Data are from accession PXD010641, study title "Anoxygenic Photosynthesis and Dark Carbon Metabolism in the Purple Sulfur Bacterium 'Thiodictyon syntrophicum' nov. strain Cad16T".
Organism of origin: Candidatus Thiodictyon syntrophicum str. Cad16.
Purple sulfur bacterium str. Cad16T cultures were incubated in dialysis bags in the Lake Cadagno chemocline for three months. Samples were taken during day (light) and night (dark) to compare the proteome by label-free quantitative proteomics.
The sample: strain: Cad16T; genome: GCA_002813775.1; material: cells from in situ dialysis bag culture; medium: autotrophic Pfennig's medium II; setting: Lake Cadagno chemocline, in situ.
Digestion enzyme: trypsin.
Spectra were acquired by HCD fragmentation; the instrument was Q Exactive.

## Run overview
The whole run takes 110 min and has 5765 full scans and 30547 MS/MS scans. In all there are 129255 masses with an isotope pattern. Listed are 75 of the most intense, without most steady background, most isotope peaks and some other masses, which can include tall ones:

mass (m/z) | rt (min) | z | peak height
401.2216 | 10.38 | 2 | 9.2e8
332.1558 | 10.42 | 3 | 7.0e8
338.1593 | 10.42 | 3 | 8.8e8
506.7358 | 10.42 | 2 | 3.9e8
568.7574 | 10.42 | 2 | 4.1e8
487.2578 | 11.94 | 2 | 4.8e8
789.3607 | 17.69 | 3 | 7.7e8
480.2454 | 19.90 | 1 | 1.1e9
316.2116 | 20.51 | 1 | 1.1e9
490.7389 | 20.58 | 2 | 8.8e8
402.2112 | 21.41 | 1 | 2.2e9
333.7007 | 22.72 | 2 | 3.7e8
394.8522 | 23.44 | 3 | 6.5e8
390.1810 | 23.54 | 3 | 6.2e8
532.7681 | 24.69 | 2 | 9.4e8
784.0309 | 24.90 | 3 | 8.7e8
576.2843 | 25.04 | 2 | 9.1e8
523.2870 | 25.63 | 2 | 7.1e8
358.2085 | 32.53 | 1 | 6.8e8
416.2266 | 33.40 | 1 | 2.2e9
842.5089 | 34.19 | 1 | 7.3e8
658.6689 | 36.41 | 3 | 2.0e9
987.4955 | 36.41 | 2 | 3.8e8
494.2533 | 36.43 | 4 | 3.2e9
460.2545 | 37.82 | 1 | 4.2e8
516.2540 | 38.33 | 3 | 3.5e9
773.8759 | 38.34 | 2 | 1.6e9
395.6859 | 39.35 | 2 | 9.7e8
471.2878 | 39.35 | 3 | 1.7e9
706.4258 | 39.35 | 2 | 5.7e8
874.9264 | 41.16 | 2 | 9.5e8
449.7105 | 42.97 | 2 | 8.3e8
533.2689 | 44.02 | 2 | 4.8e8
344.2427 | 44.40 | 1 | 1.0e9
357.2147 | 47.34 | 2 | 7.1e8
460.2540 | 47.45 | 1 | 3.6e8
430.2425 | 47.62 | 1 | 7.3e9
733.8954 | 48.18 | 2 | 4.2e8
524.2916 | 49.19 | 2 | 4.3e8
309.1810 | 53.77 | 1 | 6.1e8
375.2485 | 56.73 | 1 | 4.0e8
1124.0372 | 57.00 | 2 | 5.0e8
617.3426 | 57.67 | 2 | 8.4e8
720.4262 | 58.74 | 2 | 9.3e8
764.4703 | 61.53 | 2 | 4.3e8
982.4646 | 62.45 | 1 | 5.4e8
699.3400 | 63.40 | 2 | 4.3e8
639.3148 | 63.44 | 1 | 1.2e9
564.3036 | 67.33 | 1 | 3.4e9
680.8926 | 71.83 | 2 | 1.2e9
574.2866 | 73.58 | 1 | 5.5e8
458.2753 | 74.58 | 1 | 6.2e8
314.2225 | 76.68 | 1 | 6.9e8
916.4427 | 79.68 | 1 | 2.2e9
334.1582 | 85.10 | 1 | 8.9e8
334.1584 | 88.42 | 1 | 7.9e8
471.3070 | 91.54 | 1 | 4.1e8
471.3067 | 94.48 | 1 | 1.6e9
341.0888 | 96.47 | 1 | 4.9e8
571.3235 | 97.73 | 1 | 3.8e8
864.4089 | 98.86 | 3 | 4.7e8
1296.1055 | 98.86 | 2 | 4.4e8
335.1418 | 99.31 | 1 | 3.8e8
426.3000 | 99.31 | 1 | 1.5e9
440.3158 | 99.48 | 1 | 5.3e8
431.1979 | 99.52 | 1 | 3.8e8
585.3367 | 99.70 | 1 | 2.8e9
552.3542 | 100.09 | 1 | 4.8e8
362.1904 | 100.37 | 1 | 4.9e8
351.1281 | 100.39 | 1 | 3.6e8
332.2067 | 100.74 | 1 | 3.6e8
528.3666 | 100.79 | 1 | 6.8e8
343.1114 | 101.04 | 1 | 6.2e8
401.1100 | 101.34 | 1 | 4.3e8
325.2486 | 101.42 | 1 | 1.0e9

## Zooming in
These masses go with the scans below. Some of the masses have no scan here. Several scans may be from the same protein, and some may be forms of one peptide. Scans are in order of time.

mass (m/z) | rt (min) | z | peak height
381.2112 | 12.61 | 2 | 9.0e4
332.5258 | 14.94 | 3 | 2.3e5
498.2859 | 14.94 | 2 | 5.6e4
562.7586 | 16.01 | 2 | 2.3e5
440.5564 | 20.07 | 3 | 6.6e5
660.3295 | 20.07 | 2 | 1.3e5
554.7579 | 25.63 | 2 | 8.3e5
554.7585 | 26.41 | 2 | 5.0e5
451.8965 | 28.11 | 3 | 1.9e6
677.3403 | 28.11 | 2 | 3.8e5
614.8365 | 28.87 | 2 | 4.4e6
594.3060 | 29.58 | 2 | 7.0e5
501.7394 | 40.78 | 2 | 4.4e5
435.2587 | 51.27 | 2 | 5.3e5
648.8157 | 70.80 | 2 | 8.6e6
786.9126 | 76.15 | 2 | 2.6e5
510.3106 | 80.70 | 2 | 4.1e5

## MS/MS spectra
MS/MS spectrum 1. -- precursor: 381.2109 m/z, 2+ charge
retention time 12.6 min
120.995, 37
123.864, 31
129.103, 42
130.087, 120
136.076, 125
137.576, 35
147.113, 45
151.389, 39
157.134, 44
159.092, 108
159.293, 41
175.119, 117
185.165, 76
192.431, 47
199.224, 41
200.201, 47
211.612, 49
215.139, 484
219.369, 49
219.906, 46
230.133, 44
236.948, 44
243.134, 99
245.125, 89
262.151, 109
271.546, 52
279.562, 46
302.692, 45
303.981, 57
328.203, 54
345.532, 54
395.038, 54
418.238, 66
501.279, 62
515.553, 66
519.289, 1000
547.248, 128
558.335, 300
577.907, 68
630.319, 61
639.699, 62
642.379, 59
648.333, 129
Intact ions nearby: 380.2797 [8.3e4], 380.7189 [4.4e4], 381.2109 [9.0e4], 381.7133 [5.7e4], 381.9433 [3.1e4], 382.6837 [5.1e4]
Plausible peptides: {"LETGVSR": 0.99}
Protein: Sulfotransferase domain-containing protein (THSYN_05325, A0A2K8U4A9, Candidatus Thiodictyon)
Assigned peaks: y1 (175.12), a2 (215.14), b2 (243.13), y2-NH3 (245.13), y2 (262.15), y4 (418.24), y5-H2O (501.28), y5 (519.29), y6-H2O (630.32), y6 (648.33)

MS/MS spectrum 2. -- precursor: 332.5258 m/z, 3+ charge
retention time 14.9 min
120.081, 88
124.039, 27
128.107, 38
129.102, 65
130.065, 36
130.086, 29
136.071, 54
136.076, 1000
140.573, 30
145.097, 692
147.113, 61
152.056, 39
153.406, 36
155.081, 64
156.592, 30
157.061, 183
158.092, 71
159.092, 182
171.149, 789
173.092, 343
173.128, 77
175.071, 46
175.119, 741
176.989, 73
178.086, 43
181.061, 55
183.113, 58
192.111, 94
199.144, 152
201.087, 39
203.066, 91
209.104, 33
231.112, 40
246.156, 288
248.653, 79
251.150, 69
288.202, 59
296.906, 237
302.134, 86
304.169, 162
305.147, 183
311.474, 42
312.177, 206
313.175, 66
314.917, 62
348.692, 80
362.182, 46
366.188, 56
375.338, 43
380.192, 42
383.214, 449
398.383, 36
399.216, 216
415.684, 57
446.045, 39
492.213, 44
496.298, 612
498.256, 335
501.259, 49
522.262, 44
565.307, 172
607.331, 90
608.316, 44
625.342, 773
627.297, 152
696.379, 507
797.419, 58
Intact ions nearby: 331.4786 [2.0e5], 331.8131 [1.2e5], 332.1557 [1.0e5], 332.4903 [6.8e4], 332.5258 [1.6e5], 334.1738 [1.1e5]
Plausible peptides: {"VVTAELHAR": 0.99}
Protein: Egg lysin (THSYN_08725, A0A2K8U609, Candidatus Thiodictyon)
Assigned peaks: internal TA-CO (145.10), internal TA-H2O (155.08), y1-NH3 (158.09), a2 (171.15), internal TA (173.09), y1 (175.12), y3^2 (192.11), b2 (199.14), internal AE (201.09), internal HA (209.10), y2 (246.16), y4^2 (248.65), internal LH (251.15), internal TAE (302.13), y5-H2O^2 (304.17), y5^2 (313.18), y6^2 (348.69), internal ELH-H2O (362.18), y3-NH3 (366.19), internal ELH (380.19), y3 (383.21), y7^2 (399.22), y4 (496.30), y5-H2O (607.33), y5-NH3 (608.32), y5 (625.34), y6 (696.38), y7 (797.42)

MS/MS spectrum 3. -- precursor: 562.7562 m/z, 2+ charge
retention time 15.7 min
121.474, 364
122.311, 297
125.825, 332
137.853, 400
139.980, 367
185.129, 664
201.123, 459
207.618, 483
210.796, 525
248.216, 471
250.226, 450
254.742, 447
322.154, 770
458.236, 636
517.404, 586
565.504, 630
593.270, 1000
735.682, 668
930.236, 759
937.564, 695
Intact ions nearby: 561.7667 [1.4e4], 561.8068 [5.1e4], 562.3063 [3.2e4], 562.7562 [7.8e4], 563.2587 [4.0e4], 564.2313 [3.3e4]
Plausible peptides: {"LAAEM(ox)AAEM(ox)R": 0.90}
Protein: DNA-directed RNA polymerase subunit omega (rpoZ, A0A2K8UE39, Candidatus Thiodictyon)
Assigned peaks: b2 (185.13), y2 (322.15), y4-CH4SO (458.24), y5 (593.27)

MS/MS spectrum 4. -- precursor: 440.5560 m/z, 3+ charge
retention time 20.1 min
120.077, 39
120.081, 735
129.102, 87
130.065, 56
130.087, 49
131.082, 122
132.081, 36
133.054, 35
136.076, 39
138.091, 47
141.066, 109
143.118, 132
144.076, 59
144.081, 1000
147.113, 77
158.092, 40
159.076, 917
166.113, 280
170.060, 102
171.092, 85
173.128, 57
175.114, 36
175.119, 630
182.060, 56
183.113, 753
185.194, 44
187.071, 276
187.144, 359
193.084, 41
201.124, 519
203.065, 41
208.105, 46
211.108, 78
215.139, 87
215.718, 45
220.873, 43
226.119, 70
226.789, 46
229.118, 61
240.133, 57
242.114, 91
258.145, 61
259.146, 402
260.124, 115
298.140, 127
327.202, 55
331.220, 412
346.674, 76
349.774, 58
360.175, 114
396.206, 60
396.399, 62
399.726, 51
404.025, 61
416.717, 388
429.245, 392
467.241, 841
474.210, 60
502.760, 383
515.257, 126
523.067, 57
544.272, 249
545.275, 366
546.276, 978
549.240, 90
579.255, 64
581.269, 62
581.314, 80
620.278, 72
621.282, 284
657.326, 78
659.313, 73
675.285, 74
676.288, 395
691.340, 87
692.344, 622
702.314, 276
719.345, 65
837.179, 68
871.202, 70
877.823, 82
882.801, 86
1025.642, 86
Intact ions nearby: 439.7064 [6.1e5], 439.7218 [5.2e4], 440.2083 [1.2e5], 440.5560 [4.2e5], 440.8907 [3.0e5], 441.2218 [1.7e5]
Plausible peptides: {"EVSATLSDADRR": 0.99}
Protein: Egg lysin (THSYN_08725, A0A2K8U609, Candidatus Thiodictyon)
Assigned peaks: y1-NH3 (158.09), y2^2 (166.11), y1 (175.12), a2 (201.12), b2-H2O (211.11), b2 (229.12), internal VSA-H2O (240.13), internal SAT-H2O (242.11), internal VSA (258.15), y4^2 (259.15), internal SAT (260.12), b3-H2O (298.14), y2 (331.22), y6^2 (360.18), y7^2 (416.72), y8^2 (467.24), y9^2 (502.76), y10^2 (546.28), y6-NH3 (702.31), y6 (719.35)

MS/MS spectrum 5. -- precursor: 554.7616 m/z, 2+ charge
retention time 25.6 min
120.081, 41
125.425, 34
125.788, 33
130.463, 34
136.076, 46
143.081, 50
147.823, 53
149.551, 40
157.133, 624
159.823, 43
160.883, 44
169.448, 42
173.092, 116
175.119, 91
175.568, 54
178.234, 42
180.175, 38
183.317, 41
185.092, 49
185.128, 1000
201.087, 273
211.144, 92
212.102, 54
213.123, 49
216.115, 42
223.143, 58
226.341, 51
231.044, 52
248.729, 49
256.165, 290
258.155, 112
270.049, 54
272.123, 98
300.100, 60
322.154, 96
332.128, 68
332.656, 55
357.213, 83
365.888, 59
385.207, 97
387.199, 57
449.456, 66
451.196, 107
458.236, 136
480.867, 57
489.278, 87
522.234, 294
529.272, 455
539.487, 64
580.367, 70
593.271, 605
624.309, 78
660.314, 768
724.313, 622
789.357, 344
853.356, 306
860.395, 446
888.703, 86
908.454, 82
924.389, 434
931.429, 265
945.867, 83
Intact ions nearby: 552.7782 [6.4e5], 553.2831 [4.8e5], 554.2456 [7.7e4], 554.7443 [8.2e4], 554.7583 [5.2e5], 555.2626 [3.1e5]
Against scan 3, this peptide measures about 15.99 Da lighter. The peaks in common include that scan's b2, y2 and y5.
Plausible peptides: {"LAAEMAAEM(ox)R": 0.99}
Protein: DNA-directed RNA polymerase subunit omega (rpoZ, A0A2K8UE39, Candidatus Thiodictyon)
Assigned peaks: internal AA (143.08), a2 (157.13), internal AE-CO (173.09), y1 (175.12), b2 (185.13), internal AE (201.09), b3 (256.17), y2-CH4SO (258.16), internal AAE (272.12), y2 (322.15), internal AEM (332.13), a4 (357.21), b4 (385.21), y3-CH4SO (387.20), y3 (451.20), y4-CH4SO (458.24), y4 (522.23), y5-CH4SO (529.27), y5 (593.27), y6-CH4SO (660.31), y6 (724.31), y7-CH4SO (789.36), y7 (853.36), y8-CH4SO (860.40), y8 (924.39), y9-CH4SO (931.43)

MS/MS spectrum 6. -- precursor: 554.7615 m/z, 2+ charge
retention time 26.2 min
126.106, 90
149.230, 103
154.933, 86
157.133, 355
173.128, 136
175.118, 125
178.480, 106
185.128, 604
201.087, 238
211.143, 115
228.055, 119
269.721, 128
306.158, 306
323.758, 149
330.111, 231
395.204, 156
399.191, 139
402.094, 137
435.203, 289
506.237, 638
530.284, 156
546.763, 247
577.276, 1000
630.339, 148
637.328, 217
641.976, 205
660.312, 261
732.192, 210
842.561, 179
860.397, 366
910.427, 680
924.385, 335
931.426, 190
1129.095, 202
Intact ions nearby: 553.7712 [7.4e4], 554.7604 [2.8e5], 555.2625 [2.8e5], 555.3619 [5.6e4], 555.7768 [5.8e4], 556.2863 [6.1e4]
The same precursor as scan 5. A modification may sit on another residue here, which would move the fragments between the two sites. The peaks in common include scan 5's b2, y1 and y8.
Plausible peptides: {"LAAEM(ox)AAEMR": 0.99}
Protein: DNA-directed RNA polymerase subunit omega (rpoZ, A0A2K8UE39, Candidatus Thiodictyon)
Assigned peaks: a2 (157.13), y1 (175.12), b2 (185.13), internal AE (201.09), y2 (306.16), y3 (435.20), y4 (506.24), y5 (577.28), y6-CH4SO (660.31), y8 (924.39), y9-CH4SO (931.43)

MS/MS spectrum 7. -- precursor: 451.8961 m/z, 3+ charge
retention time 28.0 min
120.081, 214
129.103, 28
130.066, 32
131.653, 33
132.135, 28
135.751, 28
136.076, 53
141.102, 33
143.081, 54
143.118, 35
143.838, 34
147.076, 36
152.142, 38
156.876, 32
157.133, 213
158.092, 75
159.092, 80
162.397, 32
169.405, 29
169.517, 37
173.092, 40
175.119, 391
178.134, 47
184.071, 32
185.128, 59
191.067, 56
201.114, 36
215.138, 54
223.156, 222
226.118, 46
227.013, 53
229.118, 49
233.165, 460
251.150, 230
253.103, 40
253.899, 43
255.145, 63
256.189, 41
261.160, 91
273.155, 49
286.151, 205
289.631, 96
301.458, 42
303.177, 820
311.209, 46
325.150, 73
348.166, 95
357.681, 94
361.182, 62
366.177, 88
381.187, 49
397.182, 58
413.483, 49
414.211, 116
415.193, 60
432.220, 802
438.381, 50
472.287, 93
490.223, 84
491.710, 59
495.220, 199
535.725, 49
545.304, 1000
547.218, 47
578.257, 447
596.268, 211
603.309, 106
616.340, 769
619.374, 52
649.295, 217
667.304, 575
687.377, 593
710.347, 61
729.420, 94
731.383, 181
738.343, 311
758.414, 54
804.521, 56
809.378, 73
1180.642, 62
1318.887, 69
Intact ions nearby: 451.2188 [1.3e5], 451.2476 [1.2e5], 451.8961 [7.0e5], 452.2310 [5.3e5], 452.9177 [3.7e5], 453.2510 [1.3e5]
Plausible peptides: {"HIDETAAALEQR": 0.99}
Protein: DNA-directed RNA polymerase subunit omega (rpoZ, A0A2K8UE39, Candidatus Thiodictyon)
Assigned peaks: internal AA (143.08), internal AL-CO (157.13), y1-NH3 (158.09), internal TA (173.09), y1 (175.12), internal AL (185.13), a2 (223.16), internal ID (229.12), b2 (251.15), y4^2 (273.16), y2-NH3 (286.15), b5-H2O^2 (289.63), y2 (303.18), b6-H2O^2 (325.15), b3-H2O (348.17), b3 (366.18), y3-H2O (414.21), y3-NH3 (415.19), y3 (432.22), b4 (495.22), y4 (545.30), b5-H2O (578.26), b5 (596.27), y5 (616.34), b6-H2O (649.30), b6 (667.30), y6 (687.38), a7 (710.35), b7 (738.34), y7 (758.41), b8 (809.38)

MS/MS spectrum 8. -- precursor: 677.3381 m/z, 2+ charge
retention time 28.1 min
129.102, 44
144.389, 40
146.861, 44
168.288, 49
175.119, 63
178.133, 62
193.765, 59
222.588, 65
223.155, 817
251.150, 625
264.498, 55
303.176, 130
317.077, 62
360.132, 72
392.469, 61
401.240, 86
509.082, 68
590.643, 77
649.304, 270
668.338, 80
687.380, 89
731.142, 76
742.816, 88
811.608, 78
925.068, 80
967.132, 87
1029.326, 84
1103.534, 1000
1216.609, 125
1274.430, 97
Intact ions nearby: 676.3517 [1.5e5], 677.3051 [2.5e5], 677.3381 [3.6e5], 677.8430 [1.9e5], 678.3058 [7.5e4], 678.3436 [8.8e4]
The same neutral mass as scan 7, at another charge and at about the same time. Recurring here: scan 7's b2, y1, y2 and y6.
Plausible peptides: {"HIDETAAALEQR": 0.90}
Protein: DNA-directed RNA polymerase subunit omega (rpoZ, A0A2K8UE39, Candidatus Thiodictyon)
Assigned peaks: y1 (175.12), a2 (223.16), b2 (251.15), y2 (303.18), b6-H2O (649.30), precursor-H2O^2 (668.34), y6 (687.38), y10 (1103.53), y11 (1216.61)

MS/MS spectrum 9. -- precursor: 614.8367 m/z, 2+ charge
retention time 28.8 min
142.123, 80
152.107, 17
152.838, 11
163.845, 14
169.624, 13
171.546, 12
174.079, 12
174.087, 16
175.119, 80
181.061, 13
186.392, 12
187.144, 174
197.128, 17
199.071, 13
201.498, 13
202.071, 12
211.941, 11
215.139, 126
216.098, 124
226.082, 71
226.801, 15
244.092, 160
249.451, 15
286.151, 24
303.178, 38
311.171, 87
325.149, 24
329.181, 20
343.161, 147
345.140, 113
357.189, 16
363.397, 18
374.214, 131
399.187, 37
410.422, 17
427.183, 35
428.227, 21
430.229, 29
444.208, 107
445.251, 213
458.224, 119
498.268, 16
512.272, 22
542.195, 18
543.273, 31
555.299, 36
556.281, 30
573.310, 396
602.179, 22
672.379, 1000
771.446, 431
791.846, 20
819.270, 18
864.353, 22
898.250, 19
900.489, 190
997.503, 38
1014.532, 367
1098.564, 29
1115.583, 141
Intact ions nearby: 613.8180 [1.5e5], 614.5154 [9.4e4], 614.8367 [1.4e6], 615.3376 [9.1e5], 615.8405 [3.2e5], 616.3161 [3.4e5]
Plausible peptides: {"ITNEVVQAAQR": 0.99}
Protein: DNA-directed RNA polymerase subunit omega (rpoZ, A0A2K8UE39, Candidatus Thiodictyon)
Assigned peaks: y1 (175.12), a2 (187.14), b2-H2O (197.13), b2 (215.14), internal TN (216.10), internal NE-H2O (226.08), internal NE (244.09), y2-NH3 (286.15), y2 (303.18), b3-H2O (311.17), internal NEV-H2O (325.15), b3 (329.18), internal NEV (343.16), internal TNE (345.14), y3-NH3 (357.19), y3 (374.21), y4-NH3 (428.23), a4 (430.23), internal TNEV (444.21), y4 (445.25), b4 (458.22), y5-NH3 (556.28), y5 (573.31), y6 (672.38), y7 (771.45), y8 (900.49), y9-NH3 (997.50), y9 (1014.53), y10 (1115.58)

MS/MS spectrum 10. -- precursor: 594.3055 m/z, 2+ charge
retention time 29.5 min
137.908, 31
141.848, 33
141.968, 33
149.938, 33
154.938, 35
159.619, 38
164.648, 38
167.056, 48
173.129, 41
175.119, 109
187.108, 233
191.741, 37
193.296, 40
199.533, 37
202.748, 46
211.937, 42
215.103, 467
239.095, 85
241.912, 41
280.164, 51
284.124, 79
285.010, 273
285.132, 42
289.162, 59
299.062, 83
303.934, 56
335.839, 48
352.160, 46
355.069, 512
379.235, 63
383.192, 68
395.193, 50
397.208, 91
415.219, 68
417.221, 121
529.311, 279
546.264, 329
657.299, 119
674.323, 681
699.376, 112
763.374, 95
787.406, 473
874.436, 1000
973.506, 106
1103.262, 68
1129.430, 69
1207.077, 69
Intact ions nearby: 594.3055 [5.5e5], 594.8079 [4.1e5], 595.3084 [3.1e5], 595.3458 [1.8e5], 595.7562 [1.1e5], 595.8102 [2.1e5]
Plausible peptides: {"VDVSLQEQNR": 0.99}
Protein: Egg lysin (THSYN_08725, A0A2K8U609, Candidatus Thiodictyon)
Assigned peaks: y1 (175.12), a2 (187.11), b2 (215.10), y2 (289.16), b4-H2O (383.19), internal DVSL (415.22), y3 (417.22), y4 (546.26), y5-NH3 (657.30), y5 (674.32), y6 (787.41), y7 (874.44), y8 (973.51)

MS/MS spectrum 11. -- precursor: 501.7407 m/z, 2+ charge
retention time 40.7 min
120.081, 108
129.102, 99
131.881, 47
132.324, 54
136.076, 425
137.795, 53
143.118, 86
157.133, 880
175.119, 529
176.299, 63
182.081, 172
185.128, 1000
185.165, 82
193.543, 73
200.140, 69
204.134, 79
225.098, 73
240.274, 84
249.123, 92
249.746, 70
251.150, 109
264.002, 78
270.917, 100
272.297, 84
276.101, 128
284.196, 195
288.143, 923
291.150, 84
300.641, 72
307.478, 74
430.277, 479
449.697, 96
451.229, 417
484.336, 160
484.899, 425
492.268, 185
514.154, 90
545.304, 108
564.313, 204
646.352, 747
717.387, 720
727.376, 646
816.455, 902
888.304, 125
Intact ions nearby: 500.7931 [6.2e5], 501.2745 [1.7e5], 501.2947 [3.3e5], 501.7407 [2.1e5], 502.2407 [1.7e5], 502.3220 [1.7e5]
Plausible peptides: {"AGM(ox)YIFER": 0.75}
Protein: DUF3782 domain-containing protein (THSYN_25170, A0A2K8UEC0, Candidatus Thiodictyon), if the peptide is right
Assigned peaks: imm. F (120.08), imm. Y (136.08), y1 (175.12), b3 (276.10), y3 (451.23), y4 (564.31), y5 (727.38)

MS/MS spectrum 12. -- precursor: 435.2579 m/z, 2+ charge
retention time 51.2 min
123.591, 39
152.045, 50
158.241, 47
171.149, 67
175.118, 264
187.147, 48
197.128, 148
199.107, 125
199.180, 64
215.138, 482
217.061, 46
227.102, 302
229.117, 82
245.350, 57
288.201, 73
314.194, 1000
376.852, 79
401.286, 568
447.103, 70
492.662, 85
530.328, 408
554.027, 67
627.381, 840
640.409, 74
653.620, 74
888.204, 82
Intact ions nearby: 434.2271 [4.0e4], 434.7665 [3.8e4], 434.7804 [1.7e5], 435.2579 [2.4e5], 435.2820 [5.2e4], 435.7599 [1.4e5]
Plausible peptides: {"ELPEIIR": 0.50, "EIPELIR": 0.50}
I/L variants: identical fragment masses.
Protein: DUF3782 domain-containing protein (THSYN_25170, A0A2K8UEC0, Candidatus Thiodictyon)
Assigned peaks, assuming the first: y1 (175.12), internal PE-CO (199.11), a2 (215.14), internal PE (227.10), y2 (288.20), y5^2 (314.19), y3 (401.29), y4 (530.33), y5 (627.38)

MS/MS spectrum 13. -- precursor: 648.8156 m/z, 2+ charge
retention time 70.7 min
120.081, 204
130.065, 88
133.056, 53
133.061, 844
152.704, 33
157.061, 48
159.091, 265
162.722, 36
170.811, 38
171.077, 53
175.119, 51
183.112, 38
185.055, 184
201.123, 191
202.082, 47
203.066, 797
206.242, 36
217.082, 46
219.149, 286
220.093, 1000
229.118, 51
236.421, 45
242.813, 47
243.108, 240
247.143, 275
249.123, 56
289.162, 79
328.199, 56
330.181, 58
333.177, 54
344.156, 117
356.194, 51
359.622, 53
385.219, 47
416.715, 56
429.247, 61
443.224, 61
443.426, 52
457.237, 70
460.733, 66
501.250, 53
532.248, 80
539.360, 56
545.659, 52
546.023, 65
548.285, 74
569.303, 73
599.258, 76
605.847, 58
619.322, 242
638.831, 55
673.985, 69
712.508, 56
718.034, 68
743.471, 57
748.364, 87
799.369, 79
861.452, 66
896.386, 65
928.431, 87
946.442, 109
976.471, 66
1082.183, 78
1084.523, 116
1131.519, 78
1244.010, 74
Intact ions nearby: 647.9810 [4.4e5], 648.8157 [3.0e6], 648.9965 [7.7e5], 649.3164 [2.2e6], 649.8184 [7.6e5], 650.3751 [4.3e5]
Plausible peptides: none found

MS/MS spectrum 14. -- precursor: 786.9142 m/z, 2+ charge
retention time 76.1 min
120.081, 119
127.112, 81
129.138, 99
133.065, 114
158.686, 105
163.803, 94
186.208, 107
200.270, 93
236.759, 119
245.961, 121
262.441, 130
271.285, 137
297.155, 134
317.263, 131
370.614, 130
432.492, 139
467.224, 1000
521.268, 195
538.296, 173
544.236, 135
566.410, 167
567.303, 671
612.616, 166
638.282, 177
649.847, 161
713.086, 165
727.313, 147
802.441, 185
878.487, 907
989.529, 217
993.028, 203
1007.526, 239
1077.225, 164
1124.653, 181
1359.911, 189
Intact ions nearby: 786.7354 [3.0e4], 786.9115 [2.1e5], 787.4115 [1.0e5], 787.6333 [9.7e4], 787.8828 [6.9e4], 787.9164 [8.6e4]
Plausible peptides: {"(pyro)-QLANGVEPTLPWHK": 0.90}
Protein: DNA-directed RNA polymerase subunit omega (rpoZ, A0A2K8UE39, Candidatus Thiodictyon)
Assigned peaks: b5 (467.22), y4 (567.30), y7 (878.49), y8-H2O (989.53), y8 (1007.53)

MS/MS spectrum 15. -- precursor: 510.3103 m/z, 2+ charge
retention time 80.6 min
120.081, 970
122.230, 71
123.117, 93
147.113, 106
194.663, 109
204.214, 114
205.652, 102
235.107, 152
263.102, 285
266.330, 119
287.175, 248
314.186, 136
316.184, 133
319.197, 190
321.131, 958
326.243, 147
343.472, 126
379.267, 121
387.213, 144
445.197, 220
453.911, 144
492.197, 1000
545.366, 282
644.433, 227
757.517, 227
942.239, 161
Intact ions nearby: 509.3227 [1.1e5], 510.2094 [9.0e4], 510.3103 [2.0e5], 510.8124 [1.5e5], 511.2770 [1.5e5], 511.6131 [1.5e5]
Plausible peptides: {"FDLVLLATK": 0.99}
Protein: DNA-directed RNA polymerase subunit omega (rpoZ, A0A2K8UE39, Candidatus Thiodictyon)
Assigned peaks: imm. F (120.08), y1 (147.11), a2 (235.11), b2 (263.10), y3 (319.20), internal LVL (326.24), y5 (545.37), y6 (644.43), y7 (757.52)

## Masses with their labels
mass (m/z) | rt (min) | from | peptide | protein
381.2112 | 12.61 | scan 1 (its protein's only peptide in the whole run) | LETGVSR | Sulfotransferase domain-containing protein (A0A2K8U4A9) (rests on one peptide)
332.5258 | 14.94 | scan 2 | VVTAELHAR | Egg lysin (A0A2K8U609)
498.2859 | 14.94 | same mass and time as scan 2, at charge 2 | VVTAELHAR | Egg lysin (A0A2K8U609)
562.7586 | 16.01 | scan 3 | LAAEM(ox)AAEM(ox)R | rpoZ
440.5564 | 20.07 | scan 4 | EVSATLSDADRR | Egg lysin (A0A2K8U609)
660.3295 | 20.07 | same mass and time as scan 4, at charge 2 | EVSATLSDADRR | Egg lysin (A0A2K8U609)
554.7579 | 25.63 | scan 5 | LAAEMAAEM(ox)R | rpoZ
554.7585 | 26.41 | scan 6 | LAAEM(ox)AAEMR | rpoZ
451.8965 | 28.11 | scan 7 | HIDETAAALEQR | rpoZ
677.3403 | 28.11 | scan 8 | HIDETAAALEQR | rpoZ
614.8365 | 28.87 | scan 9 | ITNEVVQAAQR | rpoZ
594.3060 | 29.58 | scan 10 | VDVSLQEQNR | Egg lysin (A0A2K8U609)
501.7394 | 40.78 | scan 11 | AGM(ox)YIFER (uncertain) | DUF3782 domain-containing protein (A0A2K8UEC0), if the peptide is right
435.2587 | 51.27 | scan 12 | ELPEIIR (I or L uncertain) | DUF3782 domain-containing protein (A0A2K8UEC0)
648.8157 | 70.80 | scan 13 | unknown | -
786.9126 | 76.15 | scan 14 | (pyro)-QLANGVEPTLPWHK | rpoZ
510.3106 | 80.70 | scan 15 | FDLVLLATK | rpoZ

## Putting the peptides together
- Scans 2, 4 and 10: 3 peptides of Egg lysin (THSYN_08725, A0A2K8U609, Candidatus Thiodictyon). These scans cover residues 13-21, 216-227 and 339-348 of its 430 residues.
- Scans 3, 5, 6, 7, 8, 9, 14 and 15: 5 peptides of DNA-directed RNA polymerase subunit omega (rpoZ, A0A2K8UE39, Candidatus Thiodictyon). These scans cover residues 17-25, 29-42 and 58-90 of its 97 residues.